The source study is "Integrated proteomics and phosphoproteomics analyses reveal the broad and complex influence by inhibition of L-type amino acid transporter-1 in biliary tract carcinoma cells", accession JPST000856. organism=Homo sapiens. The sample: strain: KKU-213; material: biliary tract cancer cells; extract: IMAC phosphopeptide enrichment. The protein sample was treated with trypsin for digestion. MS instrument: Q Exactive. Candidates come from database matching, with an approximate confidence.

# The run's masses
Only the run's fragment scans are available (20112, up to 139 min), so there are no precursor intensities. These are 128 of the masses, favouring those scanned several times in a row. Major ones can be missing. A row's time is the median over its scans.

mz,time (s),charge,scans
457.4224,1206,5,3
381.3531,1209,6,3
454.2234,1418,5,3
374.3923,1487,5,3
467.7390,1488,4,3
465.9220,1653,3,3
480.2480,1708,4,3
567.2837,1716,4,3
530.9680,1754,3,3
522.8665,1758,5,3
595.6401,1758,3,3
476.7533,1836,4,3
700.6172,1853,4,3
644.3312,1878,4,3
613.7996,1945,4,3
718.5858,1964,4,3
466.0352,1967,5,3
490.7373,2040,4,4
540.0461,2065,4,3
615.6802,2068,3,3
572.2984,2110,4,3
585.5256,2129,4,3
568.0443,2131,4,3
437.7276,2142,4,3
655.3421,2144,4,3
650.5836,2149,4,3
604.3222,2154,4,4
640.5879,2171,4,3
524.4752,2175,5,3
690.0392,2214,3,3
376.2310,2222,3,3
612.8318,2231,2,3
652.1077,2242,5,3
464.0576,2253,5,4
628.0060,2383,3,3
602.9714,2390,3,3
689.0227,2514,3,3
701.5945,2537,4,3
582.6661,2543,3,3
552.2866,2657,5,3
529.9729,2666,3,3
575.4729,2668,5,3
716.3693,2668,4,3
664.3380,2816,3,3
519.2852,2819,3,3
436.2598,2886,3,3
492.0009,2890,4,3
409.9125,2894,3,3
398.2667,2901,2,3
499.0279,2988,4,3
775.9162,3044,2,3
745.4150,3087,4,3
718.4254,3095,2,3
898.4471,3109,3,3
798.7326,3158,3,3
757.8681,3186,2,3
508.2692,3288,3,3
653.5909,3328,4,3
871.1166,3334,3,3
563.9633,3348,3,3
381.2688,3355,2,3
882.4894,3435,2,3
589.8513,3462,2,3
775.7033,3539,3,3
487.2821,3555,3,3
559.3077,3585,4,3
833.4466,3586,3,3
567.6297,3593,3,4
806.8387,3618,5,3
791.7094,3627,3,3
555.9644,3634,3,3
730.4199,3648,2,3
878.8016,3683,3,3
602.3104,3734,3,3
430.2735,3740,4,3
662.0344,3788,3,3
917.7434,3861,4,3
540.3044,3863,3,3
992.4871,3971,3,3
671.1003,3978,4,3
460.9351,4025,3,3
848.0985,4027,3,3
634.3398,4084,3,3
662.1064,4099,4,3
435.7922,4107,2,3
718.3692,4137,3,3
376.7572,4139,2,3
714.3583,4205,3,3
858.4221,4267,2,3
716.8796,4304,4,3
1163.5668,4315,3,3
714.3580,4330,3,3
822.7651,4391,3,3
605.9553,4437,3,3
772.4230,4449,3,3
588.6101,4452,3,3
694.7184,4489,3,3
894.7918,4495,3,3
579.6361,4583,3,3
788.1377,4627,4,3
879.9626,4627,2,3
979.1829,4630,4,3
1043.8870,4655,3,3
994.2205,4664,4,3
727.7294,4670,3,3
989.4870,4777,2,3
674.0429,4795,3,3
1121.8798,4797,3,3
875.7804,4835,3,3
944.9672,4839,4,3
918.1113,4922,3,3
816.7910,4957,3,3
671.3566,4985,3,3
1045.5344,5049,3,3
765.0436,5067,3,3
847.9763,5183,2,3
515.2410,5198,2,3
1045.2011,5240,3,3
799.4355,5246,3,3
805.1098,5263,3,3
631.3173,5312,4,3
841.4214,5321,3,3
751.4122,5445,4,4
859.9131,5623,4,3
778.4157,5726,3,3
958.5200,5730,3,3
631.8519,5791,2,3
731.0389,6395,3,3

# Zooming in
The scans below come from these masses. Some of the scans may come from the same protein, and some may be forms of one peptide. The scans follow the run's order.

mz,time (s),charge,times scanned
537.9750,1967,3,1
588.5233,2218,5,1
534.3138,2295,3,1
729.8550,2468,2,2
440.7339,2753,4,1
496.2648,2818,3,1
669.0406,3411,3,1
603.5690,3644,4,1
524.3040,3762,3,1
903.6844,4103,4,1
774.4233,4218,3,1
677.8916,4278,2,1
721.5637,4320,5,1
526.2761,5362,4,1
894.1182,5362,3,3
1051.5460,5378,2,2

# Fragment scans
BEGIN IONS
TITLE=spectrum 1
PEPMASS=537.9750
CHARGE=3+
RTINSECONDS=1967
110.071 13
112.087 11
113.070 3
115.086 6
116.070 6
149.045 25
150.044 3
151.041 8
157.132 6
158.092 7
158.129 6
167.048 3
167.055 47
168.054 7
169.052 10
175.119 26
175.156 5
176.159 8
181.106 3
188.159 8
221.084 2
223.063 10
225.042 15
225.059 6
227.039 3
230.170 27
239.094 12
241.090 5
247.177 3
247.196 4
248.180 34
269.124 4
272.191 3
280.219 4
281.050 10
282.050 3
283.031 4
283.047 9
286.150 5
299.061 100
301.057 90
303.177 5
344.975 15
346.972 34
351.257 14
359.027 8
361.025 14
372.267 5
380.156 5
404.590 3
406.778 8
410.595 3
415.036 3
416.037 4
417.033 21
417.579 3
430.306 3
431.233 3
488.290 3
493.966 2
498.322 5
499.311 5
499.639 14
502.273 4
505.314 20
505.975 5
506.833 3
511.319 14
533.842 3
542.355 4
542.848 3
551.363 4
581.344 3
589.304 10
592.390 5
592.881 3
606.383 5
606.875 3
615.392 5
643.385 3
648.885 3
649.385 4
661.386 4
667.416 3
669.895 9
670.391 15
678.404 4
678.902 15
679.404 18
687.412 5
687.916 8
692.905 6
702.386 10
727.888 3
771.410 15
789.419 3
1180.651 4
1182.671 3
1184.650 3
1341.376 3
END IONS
Best match: (+229.16)-K(+229.16)RS(+79.97)ISAQQR
Reliability: high, 90%
Fragment ions:
230.170	tag ion
175.119	y1
505.314	precursor-H3PO4 3+
771.410	y7-H3PO4
112.087	imm(R-NH3)
702.386	y6
589.304	y5
406.778	b3-H3PO4 2+
158.092	y1-NH3
303.177	y2
606.383	b7-H3PO4 2+
286.150	y2-NH3
372.267	b2 2+
542.355	b6-H3PO4 2+
502.273	y4
506.833	b5-H3PO4 2+
431.233	y3

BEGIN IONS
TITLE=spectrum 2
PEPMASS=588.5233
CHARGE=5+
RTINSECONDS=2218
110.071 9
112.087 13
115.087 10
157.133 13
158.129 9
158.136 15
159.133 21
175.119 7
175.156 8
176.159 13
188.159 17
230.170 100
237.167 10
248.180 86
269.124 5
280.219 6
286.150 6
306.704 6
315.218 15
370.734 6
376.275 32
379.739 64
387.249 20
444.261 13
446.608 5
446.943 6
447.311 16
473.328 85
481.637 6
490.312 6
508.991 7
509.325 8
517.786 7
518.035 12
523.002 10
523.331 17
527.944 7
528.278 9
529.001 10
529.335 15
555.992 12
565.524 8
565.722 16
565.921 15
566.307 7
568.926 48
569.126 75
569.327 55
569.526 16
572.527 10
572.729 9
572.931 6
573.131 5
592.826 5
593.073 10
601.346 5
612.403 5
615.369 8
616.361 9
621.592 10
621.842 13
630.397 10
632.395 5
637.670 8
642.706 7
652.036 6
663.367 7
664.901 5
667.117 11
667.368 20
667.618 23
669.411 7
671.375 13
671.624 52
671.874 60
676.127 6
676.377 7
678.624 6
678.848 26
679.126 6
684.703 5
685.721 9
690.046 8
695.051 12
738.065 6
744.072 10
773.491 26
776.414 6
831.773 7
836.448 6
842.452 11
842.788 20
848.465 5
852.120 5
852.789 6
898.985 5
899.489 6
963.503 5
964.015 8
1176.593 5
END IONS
Best match: (+229.16)-K(+229.16)ADK(+229.16)ES(+79.97)RPENEEERPK(+229.16)
Reliability: very high, 99%
Fragment ions:
230.170	tag ion
473.328	y2
569.126	precursor-H3PO4 5+ isotope
379.739	y4 2+
569.327	precursor-H3PO4 5+ 2nd isotope
568.926	precursor-H3PO4 5+
376.275	y1
773.491	b3
678.848	y9 2+
387.249	b3 2+
569.526	precursor-H3PO4 5+ 3rd isotope
315.218	y3 2+
112.087	imm(R-NH3)
444.261	y5 2+
237.167	y2 2+
630.397	b5 2+
306.704	y3-NH3 2+
370.734	y4-H2O 2+
612.403	y3-NH3

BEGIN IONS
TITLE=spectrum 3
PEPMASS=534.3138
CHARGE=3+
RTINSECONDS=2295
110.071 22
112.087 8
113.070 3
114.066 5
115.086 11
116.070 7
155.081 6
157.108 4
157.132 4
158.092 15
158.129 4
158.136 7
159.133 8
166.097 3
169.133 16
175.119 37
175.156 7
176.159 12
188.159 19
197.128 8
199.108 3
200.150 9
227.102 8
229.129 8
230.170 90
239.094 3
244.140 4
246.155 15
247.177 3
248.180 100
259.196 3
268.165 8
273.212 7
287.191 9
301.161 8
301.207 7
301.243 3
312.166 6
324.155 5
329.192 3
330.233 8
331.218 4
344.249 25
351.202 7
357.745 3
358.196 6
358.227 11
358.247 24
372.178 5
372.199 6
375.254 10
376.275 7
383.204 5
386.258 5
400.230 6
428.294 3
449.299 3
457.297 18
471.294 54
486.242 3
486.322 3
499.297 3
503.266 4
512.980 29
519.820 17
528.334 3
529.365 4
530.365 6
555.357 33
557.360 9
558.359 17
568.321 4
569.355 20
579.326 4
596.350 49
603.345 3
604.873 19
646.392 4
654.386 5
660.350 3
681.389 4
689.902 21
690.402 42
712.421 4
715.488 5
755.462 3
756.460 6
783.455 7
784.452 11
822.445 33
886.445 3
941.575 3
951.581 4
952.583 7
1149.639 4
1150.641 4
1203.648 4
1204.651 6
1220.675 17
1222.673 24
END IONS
Best match: (+229.16)-GAK(+229.16)PEPVAM(+15.99)AR
Reliability: very high, 99%
Fragment ions:
230.170	tag ion
471.294	b5 2+
596.350	y6-CH4SO
175.119	y1
822.445	y8-CH4SO
512.980	precursor-CH4SO 3+
358.247	b3 2+
569.355	b7 2+
604.873	b8 2+
519.820	b6 2+
246.155	y2
158.092	y1-NH3
358.227	b2
287.191	b1
229.129	y2-NH3
268.165	int. PVA
112.087	imm(R-NH3)
330.233	a2
400.230	y4-CH4SO
324.155	int. PEP
715.488	b3
157.108	y1-H2O
329.192	y3-CH4SO
941.575	b5
499.297	y5-CH4SO
259.196	a1
660.350	y6
886.445	y8

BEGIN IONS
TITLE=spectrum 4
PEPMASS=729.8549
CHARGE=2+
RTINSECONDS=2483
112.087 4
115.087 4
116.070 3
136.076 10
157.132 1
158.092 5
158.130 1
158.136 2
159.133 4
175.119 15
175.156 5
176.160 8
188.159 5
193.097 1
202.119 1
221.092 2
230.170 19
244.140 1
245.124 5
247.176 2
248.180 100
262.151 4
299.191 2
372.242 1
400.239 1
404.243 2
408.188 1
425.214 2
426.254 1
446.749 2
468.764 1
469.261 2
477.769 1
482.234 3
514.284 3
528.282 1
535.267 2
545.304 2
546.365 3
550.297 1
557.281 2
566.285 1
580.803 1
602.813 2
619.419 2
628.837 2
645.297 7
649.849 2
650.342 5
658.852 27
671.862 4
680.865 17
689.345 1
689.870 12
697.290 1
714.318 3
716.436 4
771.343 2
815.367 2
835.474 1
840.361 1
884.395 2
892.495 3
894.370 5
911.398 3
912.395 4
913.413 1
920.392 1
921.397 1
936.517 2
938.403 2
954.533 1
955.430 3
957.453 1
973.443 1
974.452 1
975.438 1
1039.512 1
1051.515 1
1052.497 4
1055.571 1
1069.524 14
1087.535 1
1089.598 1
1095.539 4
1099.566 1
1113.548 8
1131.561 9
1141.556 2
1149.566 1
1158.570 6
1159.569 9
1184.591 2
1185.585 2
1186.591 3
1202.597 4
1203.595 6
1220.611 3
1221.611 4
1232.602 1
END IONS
Best match: unknown

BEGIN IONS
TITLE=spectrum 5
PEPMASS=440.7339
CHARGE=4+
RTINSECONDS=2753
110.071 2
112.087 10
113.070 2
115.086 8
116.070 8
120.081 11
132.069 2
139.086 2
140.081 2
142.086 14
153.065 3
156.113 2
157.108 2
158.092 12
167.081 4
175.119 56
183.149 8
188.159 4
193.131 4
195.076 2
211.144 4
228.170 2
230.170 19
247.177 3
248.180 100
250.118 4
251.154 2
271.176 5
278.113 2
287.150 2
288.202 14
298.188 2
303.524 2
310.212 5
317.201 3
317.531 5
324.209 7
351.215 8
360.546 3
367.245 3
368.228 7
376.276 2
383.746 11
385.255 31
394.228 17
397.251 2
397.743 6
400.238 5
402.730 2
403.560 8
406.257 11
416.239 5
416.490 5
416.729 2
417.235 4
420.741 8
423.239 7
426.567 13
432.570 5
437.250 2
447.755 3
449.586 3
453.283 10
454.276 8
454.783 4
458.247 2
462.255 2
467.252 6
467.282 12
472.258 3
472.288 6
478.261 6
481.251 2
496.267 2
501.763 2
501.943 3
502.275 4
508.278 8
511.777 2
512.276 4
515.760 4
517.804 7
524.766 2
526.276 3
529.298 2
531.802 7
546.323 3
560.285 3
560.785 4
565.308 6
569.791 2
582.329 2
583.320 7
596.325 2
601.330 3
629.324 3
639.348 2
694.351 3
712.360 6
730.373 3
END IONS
Best match: none found

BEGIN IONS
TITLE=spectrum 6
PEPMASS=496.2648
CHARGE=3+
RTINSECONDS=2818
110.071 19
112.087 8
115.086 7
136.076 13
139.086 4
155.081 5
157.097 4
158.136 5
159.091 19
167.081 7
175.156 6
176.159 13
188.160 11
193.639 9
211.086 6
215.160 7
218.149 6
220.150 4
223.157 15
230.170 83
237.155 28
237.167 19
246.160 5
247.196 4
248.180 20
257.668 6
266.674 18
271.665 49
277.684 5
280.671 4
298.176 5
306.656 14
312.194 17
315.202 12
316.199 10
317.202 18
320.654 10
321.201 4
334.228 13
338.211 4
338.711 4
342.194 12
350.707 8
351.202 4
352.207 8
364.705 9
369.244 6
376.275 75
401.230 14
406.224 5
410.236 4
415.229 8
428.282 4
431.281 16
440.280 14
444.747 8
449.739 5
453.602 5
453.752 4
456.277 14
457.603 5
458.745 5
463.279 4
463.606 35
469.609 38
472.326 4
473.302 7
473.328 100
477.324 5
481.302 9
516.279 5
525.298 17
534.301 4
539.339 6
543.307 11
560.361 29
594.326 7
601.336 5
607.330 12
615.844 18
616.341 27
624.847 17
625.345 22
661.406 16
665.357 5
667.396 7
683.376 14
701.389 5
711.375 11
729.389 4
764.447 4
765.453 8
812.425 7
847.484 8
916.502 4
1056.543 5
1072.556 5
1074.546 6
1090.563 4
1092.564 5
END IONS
Best match: (+229.16)-SRS(+79.97)WTSPK(+229.16)
Reliability: very high, 99%
Fragment ions:
473.328	y2
230.170	tag ion
376.275	y1
271.665	b3-H3PO4 2+
463.606	precursor-H3PO4 3+
560.361	y3
237.155	b2 2+
159.091	imm(W)
237.167	y2 2+
317.202	b1
661.406	y4
456.277	b2-NH3
320.654	b3 2+
364.705	b4-H3PO4 2+
847.484	y5
415.229	b5-H3PO4 2+
112.087	imm(R-NH3)
473.302	b2
458.745	b6-H3PO4 2+

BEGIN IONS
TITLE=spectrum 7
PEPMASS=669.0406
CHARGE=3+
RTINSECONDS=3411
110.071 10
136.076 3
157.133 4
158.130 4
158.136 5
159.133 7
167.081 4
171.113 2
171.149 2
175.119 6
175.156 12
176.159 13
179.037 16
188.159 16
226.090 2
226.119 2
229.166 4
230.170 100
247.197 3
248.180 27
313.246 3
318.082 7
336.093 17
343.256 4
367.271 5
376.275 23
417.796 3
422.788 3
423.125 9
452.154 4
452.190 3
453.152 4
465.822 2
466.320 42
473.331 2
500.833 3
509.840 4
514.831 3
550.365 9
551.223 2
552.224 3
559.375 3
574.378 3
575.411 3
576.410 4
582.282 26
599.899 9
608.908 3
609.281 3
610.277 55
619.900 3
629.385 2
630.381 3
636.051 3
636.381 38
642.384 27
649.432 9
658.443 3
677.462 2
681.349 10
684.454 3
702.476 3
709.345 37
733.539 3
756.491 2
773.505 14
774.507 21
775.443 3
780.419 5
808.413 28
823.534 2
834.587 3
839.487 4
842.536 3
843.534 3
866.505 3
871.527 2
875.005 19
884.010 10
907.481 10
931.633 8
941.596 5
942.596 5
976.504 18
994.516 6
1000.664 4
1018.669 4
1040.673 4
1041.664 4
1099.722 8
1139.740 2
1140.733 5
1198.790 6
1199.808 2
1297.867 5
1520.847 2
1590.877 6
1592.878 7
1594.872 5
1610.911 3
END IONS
Best match: (+229.16)-QSVVK(+229.16)VVS(+79.97)S(+79.97)PK(+229.16)
Reliability: high, 90%
Fragment ions:
230.170	tag ion
636.381	precursor-H3PO4 3+
709.345	y4-H3PO4
808.413	y5-H3PO4
376.275	y1
907.481	y6-H3PO4
599.899	b7 2+
550.365	b6 2+
1099.722	b6
1198.790	b7
1000.664	b5
500.833	b5 2+
473.331	y2

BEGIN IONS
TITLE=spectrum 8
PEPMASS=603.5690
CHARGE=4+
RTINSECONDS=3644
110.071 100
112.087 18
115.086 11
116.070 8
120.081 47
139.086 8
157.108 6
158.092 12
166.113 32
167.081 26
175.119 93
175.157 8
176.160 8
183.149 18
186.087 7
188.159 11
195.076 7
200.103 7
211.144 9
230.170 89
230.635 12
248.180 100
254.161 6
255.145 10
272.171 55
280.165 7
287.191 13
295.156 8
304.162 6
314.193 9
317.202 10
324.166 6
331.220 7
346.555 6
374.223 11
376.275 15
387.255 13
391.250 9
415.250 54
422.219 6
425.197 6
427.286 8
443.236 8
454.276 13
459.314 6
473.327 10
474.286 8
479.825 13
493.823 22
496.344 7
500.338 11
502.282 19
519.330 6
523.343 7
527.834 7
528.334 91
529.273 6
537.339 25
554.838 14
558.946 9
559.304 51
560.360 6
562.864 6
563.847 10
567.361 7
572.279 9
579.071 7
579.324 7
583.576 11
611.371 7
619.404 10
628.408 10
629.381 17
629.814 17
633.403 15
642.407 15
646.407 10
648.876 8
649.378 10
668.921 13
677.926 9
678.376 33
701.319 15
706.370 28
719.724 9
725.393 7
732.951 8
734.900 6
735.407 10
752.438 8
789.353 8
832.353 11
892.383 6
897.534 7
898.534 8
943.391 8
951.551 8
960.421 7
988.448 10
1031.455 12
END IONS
Best match: (+229.16)-GQLTK(+229.16)S(+79.97)PLAQMEEERR
Reliability: very high, 99%
Fragment ions:
175.119	y1
528.334	b3
230.170	tag ion
415.250	b2
166.113	y2 2+
493.823	b5 2+
112.087	imm(R-NH3)
629.814	y10 2+
629.381	b4
633.403	b8-H3PO4 2+
701.319	y5-NH3
287.191	b1
668.921	b9-H3PO4 2+
387.255	a2
1031.455	y8-NH3
230.635	y3 2+
158.092	y1-NH3
500.338	a3
832.353	y6-NH3
572.279	y4-NH3
314.193	y2-NH3
443.236	y3-NH3
295.156	y4 2+
732.951	b10-H3PO4 2+
579.071	precursor-H3PO4 4+
960.421	y7-NH3
611.371	b4-H2O
331.220	y2
579.324	precursor-H3PO4 4+ isotope
157.108	y1-H2O
425.197	y6 2+

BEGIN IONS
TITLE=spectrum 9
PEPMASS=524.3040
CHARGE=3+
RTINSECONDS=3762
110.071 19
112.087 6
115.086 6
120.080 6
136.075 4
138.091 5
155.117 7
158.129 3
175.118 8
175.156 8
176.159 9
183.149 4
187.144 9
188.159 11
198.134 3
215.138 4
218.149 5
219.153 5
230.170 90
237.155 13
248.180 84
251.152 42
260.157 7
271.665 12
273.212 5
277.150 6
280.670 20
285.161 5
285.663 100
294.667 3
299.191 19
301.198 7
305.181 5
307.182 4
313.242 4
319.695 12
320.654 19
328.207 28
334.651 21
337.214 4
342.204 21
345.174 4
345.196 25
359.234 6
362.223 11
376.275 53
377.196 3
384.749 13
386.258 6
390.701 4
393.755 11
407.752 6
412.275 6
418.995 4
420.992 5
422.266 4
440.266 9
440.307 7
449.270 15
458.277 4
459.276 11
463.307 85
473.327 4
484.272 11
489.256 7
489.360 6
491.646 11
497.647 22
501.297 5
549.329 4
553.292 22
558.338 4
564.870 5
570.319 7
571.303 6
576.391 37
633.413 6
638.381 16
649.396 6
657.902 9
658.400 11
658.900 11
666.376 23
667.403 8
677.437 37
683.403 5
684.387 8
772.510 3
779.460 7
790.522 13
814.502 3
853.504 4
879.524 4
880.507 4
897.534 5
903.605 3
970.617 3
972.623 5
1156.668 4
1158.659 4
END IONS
Best match: (+229.16)-DRS(+79.97)ILTLSK(+229.16)
Reliability: very high, 99%
Fragment ions:
285.663	b3-H3PO4 2+
230.170	tag ion
463.307	y2
376.275	y1
251.152	b2 2+
576.391	y3
677.437	y4
345.196	b1
342.204	b4-H3PO4 2+
334.651	b3 2+
449.270	b6-H3PO4 2+
790.522	y5
484.272	b2-NH3
491.646	precursor-H3PO4 3+
489.256	b6-H2O 2+
570.319	b3-H3PO4
112.087	imm(R-NH3)
501.297	b2
683.403	b4-H3PO4
564.870	y8-H3PO4 2+
972.623	y7-H3PO4
897.534	b6-H3PO4
549.329	b8-H3PO4 2+
772.510	y5-H2O
903.605	y6

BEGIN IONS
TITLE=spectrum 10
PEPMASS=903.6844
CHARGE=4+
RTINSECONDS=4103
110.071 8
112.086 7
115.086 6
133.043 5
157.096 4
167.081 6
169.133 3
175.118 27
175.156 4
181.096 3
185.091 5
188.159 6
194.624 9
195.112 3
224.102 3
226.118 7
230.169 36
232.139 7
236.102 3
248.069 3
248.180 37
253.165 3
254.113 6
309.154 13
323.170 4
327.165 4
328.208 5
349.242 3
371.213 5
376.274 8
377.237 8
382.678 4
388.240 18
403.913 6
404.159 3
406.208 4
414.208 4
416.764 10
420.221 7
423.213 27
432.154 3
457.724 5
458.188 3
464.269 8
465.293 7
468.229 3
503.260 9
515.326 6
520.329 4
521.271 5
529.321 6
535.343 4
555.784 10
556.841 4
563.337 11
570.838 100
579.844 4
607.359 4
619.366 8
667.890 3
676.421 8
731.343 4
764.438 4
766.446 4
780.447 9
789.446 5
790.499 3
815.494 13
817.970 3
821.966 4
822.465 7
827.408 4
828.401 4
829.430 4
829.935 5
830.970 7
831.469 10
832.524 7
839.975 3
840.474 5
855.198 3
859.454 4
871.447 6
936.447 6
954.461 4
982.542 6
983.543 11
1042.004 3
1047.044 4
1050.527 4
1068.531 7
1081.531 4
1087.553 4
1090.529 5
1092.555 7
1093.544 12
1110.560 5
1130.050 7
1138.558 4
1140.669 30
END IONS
Best match: (+229.16)-FSVIRPQT(+79.97)PPPQTPSSC(+57.02)LTPVS(+79.97)PGTSDGRR
Reliability: high, 90%
Fragment ions:
570.838	b8-H3PO4 2+
230.169	tag ion
1140.669	b8-H3PO4
423.213	y8 2+
175.118	y1
388.240	y3
815.494	b5-NH3
309.154	int. PQT-H2O
563.337	b3
831.469	b13-H3PO4 2+ isotope
416.764	b5 2+
555.784	y11-H3PO4 2+
194.624	y3 2+
780.447	b12-H3PO4 2+
377.237	b1
619.366	b9-H3PO4 2+
464.269	b2
676.421	b4
226.118	int. PQ
420.221	int. PPPQ
830.970	b13-H3PO4 2+
112.086	imm(R-NH3)
832.524	b5
465.293	b6 2+
529.321	b7 2+
167.081	int. PS-H2O
871.447	b13-NH3 2+
185.091	int. PS
371.213	y3-NH3
133.043	imm(C(cam))
1110.560	y11-H3PO4
829.935	b12 2+ isotope
457.724	y9-H3PO4 2+
521.271	int. PPPQT
1138.558	y22-H3PO4 2+
827.408	y8-H2O
535.343	a3
414.208	y8-H2O 2+
323.170	int. PPQ
157.096	int. PS-CO
327.165	int. PQT
829.430	b12 2+
731.343	y7-NH3
458.188	int. PGTSD
432.154	int. PSSC(+57.02)
349.242	a1
248.069	int. SC(+57.02)
195.112	int. PP
667.890	b10-H3PO4 2+

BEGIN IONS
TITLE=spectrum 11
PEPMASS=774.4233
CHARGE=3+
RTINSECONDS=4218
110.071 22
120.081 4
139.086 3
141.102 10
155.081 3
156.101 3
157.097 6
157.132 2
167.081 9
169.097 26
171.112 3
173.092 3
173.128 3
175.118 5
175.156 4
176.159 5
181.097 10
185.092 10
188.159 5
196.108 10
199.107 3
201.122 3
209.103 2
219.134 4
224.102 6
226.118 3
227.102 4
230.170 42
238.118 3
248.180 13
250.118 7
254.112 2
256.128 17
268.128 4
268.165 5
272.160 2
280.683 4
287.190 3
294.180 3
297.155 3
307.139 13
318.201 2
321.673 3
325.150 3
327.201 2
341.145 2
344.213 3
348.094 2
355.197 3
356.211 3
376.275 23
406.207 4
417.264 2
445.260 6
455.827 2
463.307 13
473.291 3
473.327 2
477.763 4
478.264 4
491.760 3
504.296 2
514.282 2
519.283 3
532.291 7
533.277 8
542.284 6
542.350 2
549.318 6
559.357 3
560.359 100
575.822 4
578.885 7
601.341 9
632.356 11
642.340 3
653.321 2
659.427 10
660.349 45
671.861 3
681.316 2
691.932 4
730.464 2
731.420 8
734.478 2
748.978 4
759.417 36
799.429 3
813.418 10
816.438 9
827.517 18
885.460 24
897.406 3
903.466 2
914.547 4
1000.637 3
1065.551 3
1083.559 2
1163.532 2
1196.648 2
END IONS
Best match: (+229.16)-GGTSQVGS(+79.97)PTLLSPAVPSK(+229.16)
Reliability: high, 90%
Lower-ranked matches: (+229.16)-GGTSQVGSPT(+79.97)LLSPAVPSK(+229.16) [very low, 5%]
Fragment ions (top candidate):
560.359	y3
660.349	b5
230.170	tag ion
759.417	b6
169.097	int. PA
885.460	b8-H3PO4
376.275	y1
827.517	y6
256.128	int. SPA
463.307	y2
632.356	a5
185.092	int. SP
181.097	int. PT-H2O
659.427	y4
141.102	int. PA-CO
816.438	b7
167.081	int. SP-H2O
731.420	a6
532.291	b4
157.097	int. VG
445.260	b3
268.165	int. PAV
280.683	y3 2+
914.547	y7
171.112	int. AV
287.190	b1
199.107	int. PT
201.122	int. LS
238.118	int. SPA-H2O
173.128	int. LS-CO
344.213	b2
642.340	b5-H2O
355.197	int. SPAV
1083.559	b10-H3PO4
1196.648	b11-H3PO4
514.282	b4-H2O
504.296	a4
542.350	y3-H2O
730.464	y5
1163.532	b10-H2O
417.264	a3

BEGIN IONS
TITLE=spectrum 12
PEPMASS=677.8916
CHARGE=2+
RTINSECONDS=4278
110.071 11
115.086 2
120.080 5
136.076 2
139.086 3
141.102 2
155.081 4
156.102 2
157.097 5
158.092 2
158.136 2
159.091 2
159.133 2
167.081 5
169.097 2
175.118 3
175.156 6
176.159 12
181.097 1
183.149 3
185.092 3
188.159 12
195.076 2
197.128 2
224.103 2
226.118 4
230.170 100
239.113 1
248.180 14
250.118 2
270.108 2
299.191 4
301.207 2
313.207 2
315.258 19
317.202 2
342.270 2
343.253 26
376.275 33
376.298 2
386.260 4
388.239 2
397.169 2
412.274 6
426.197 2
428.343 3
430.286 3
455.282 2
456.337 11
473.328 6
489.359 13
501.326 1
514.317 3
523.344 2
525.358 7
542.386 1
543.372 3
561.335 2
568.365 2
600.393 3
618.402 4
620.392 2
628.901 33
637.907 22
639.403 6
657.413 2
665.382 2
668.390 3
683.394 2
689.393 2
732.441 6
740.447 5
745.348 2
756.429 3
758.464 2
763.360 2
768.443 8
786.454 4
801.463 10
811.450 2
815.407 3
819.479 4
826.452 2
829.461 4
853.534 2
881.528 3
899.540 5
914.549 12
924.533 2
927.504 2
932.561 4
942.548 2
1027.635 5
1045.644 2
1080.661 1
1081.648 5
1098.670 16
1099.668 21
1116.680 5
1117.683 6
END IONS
Best match: (+229.16)-LLS(+79.97)NELK(+229.16)
Reliability: very high, 99%
Fragment ions:
230.170	tag ion
628.901	precursor-H3PO4 2+
376.275	y1
343.253	b1
315.258	a1
489.359	y2
914.549	y6-H3PO4
456.337	b2
801.463	y5-H3PO4
768.443	b5-H3PO4
525.358	b3-H3PO4
732.441	y4
639.403	b4-H3PO4
618.402	y3
428.343	a2
881.528	b6-H3PO4
600.393	y3-H2O

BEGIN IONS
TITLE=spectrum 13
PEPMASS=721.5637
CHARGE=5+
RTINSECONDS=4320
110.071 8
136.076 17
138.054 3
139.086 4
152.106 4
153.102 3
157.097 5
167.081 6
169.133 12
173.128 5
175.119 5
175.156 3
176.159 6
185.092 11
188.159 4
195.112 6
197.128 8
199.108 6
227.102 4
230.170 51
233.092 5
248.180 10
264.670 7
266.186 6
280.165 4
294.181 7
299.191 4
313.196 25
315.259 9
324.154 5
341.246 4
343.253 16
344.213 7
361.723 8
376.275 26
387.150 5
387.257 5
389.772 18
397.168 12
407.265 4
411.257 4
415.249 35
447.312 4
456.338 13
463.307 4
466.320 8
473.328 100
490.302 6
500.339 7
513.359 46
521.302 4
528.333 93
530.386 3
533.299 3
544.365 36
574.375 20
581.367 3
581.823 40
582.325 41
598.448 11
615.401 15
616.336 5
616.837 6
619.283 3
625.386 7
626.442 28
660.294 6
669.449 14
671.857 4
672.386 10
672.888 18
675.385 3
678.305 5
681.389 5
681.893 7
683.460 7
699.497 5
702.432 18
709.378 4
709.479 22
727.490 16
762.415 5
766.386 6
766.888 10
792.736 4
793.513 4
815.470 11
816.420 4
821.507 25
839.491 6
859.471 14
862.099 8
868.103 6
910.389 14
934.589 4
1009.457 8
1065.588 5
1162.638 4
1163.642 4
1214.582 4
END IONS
Best match: (+229.16)-LLGLTPPEGGAGDRS(+79.97)EEEAS(+79.97)STEK(+229.16)PTK(+229.16)
Reliability: very low, 25%
Lower-ranked matches: (+229.16)-LLGLTPPEGGAGDRS(+79.97)EEEASS(+79.97)TEK(+229.16)PTK(+229.16) [very low, 20%]; (+229.16)-LLGLTPPEGGAGDRSEEEAS(+79.97)S(+79.97)TEK(+229.16)PTK(+229.16) [very low, 15%]; (+229.16)-LLGLT(+79.97)PPEGGAGDRSEEEAS(+79.97)STEK(+229.16)PTK(+229.16) [very low, 5%]
Fragment ions (top candidate):
230.170	tag ion
513.359	b3
626.442	b4
376.275	y1
709.479	b5-H2O
574.375	y3
727.490	b5
343.253	b1
456.338	b2
598.448	a4
315.259	a1
466.320	y4 2+
699.497	a5
581.367	y6 2+

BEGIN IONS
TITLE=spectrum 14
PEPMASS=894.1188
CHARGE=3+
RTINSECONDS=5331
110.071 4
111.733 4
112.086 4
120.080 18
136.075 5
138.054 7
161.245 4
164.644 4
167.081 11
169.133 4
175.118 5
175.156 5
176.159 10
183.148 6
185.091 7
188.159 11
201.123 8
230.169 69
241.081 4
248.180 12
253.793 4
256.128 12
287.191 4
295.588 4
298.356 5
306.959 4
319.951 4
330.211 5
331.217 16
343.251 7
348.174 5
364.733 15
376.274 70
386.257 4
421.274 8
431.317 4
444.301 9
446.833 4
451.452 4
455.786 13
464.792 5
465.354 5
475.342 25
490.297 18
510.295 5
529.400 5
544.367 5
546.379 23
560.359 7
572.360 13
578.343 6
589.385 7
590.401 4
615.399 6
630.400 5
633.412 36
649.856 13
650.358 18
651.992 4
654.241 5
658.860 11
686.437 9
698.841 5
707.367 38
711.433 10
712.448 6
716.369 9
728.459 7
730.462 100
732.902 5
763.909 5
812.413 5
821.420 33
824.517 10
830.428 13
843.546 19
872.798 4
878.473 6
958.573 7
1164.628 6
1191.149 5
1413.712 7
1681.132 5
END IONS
Best match: (+229.16)-TLQRLS(+79.97)S(+79.97)GFDDIDLPSAVK(+229.16)
Reliability: very high, 99%
Fragment ions:
730.462	y5
376.274	y1
230.169	tag ion
633.412	y4
475.342	y2
546.379	y3
843.546	y6
120.080	imm(F)
331.217	b1
364.733	b4 2+
572.360	b3
455.786	b6-H3PO4 2+
256.128	int. PSA
167.081	int. PS-H2O
711.433	b4-NH3
824.517	b5-NH3
444.301	b2
421.274	b5 2+
185.091	int. PS
728.459	b4
958.573	y7
615.399	y4-H2O
712.448	y5-H2O
544.367	a3
698.841	b10-H3PO4 2+
112.086	imm(R-NH3)

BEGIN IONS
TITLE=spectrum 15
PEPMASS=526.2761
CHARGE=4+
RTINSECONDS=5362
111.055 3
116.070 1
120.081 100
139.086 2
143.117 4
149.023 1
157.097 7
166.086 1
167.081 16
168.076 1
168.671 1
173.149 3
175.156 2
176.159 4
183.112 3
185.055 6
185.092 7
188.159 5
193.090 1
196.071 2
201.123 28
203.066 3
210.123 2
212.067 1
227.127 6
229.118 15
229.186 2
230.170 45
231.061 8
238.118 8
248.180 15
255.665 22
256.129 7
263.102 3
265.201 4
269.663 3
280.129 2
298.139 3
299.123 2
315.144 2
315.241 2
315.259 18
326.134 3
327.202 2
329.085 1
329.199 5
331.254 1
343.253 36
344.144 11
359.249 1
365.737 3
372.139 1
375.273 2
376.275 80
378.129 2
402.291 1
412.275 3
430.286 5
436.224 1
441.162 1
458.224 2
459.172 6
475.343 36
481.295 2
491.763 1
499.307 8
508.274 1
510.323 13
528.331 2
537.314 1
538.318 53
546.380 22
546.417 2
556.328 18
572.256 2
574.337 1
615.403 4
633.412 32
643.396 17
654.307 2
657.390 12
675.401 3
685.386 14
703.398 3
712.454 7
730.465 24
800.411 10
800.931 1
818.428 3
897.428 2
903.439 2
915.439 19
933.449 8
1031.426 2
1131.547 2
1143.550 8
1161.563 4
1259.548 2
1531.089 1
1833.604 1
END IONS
Against scan 14, the neutral mass is about 578.26 Da lighter. Shared peaks include scan 14's y1, y2, y3, y4 and y5.
Best match: (+229.16)-LSS(+79.97)GFDDIDLPSAVK(+229.16)
Reliability: very high, 98%
Fragment ions:
120.081	imm(F)
376.275	y1
230.170	tag ion
343.253	b1
475.343	y2
633.412	y4
201.123	int. DI-CO
730.465	y5
546.380	y3
556.328	b4-H3PO4
315.259	a1
167.081	int. PS-H2O
229.118	int. DI
344.144	int. DDI
933.449	b7-H3PO4
238.118	int. PSA-H2O
231.061	int. DD
499.307	b3-H3PO4
256.129	int. PSA
157.097	int. PS-CO
712.454	y5-H2O
185.092	int. PS
459.172	int. DDID
430.286	b2
615.403	y4-H2O
1161.563	b9-H3PO4
203.066	int. DD-CO
412.275	b2-H2O
703.398	b5-H3PO4
818.428	b6-H3PO4
365.737	y5 2+
263.102	int. FD
1259.548	b9
378.129	int. FDD
654.307	b4
1031.426	b7
402.291	a2
359.249	y1-NH3

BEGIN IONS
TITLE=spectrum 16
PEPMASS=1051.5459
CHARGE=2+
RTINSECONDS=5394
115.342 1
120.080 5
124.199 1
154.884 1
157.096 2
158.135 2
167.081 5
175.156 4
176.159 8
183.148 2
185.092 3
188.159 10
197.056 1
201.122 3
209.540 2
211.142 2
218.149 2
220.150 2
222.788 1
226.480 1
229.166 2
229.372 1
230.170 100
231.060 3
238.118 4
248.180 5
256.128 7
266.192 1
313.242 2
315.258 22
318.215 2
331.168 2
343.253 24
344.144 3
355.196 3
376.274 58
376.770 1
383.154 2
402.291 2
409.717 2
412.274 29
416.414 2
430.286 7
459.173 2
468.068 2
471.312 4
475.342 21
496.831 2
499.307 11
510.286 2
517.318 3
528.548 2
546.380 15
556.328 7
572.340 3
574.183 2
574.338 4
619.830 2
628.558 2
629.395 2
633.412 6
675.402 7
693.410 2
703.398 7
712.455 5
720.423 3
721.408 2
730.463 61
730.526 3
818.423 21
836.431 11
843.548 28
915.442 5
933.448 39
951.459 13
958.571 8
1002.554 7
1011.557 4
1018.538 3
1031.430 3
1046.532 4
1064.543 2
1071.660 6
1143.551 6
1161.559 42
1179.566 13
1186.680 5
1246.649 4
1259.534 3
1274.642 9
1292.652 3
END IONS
The same neutral mass as scan 15, in a different charge state. Recurring here: that scan's b2, b7, b9, y1, y2, y3, y4 and y5.
Best match: (+229.16)-LSS(+79.97)GFDDIDLPSAVK(+229.16)
Reliability: high, 90%
Lower-ranked matches: (+229.16)-LS(+79.97)SGFDDIDLPSAVK(+229.16) [very low, 10%]
Fragment ions (top candidate):
230.170	tag ion
730.463	y5
376.274	y1
1161.559	b9-H3PO4
933.448	b7-H3PO4
412.274	b2-H2O
843.548	y6
343.253	b1
315.258	a1
475.342	y2
818.423	b6-H3PO4
546.380	y3
499.307	b3-H3PO4
1274.642	b10-H3PO4
958.571	y7
1002.554	precursor-H3PO4 2+
703.398	b5-H3PO4
556.328	b4-H3PO4
430.286	b2
256.128	int. PSA
1071.660	y8
633.412	y4
167.081	int. PS-H2O
120.080	imm(F)
712.455	y5-H2O
1186.680	y9
1046.532	b8-H3PO4
238.118	int. PSA-H2O
1259.534	b9
1031.430	b7
355.196	int. PSAV
185.092	int. PS
344.144	int. DDI
231.060	int. DD
459.173	int. DDID
157.096	int. PS-CO
402.291	a2
211.142	int. LP
183.148	int. LP-CO

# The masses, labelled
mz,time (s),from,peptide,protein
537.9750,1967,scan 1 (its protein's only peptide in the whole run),(+229.16)-K(+229.16)RS(+79.97)ISAQQR,ARHGEF40 (rests on one peptide)
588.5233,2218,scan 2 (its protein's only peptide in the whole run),(+229.16)-K(+229.16)ADK(+229.16)ES(+79.97)RPENEEERPK(+229.16),RP2 (rests on one peptide)
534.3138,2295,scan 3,(+229.16)-GAK(+229.16)PEPVAM(+15.99)AR,HDGFL2
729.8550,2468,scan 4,not assigned,-
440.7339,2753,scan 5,not assigned,-
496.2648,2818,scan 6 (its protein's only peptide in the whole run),(+229.16)-SRS(+79.97)WTSPK(+229.16),SRSF10 (rests on one peptide)
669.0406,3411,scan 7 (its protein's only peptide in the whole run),(+229.16)-QSVVK(+229.16)VVS(+79.97)S(+79.97)PK(+229.16),ZC3H11B (or a close relative) (rests on one peptide)
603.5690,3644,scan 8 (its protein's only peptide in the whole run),(+229.16)-GQLTK(+229.16)S(+79.97)PLAQMEEERR,SEPTIN7 (rests on one peptide)
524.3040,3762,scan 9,(+229.16)-DRS(+79.97)ILTLSK(+229.16),SLX4
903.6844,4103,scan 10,(+229.16)-FSVIRPQT(+79.97)PPPQTPSSC(+57.02)LTPVS(+79.97)PGTSDGRR,SLX4
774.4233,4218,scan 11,(+229.16)-GGTSQVGS(+79.97)PTLLSPAVPSK(+229.16) (site uncertain),SLX4
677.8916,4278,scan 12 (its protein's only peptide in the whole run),(+229.16)-LLS(+79.97)NELK(+229.16),TPM3 (rests on one peptide)
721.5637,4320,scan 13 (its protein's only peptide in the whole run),(+229.16)-LLGLTPPEGGAGDRS(+79.97)EEEAS(+79.97)STEK(+229.16)PTK(+229.16) (only a guess),"NOL12, if the peptide is right (rests on one peptide)"
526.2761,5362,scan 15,(+229.16)-LSS(+79.97)GFDDIDLPSAVK(+229.16),PKP3
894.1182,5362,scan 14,(+229.16)-TLQRLS(+79.97)S(+79.97)GFDDIDLPSAVK(+229.16),PKP3
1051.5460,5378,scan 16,(+229.16)-LSS(+79.97)GFDDIDLPSAVK(+229.16) (site uncertain),PKP3

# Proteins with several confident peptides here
- Scans 9, 10 and 11: 3 peptides of Structure-specific endonuclease subunit SLX4 (SLX4, Q8IY92). These scans cover residues 1063-1081, 1085-1093 and 1308-1337 of its 1834 residues.
- Scans 14, 15 and 16: 2 peptides of Plakophilin-3 (PKP3, Q9Y446). These scans cover residues 308-326 of its 797 residues.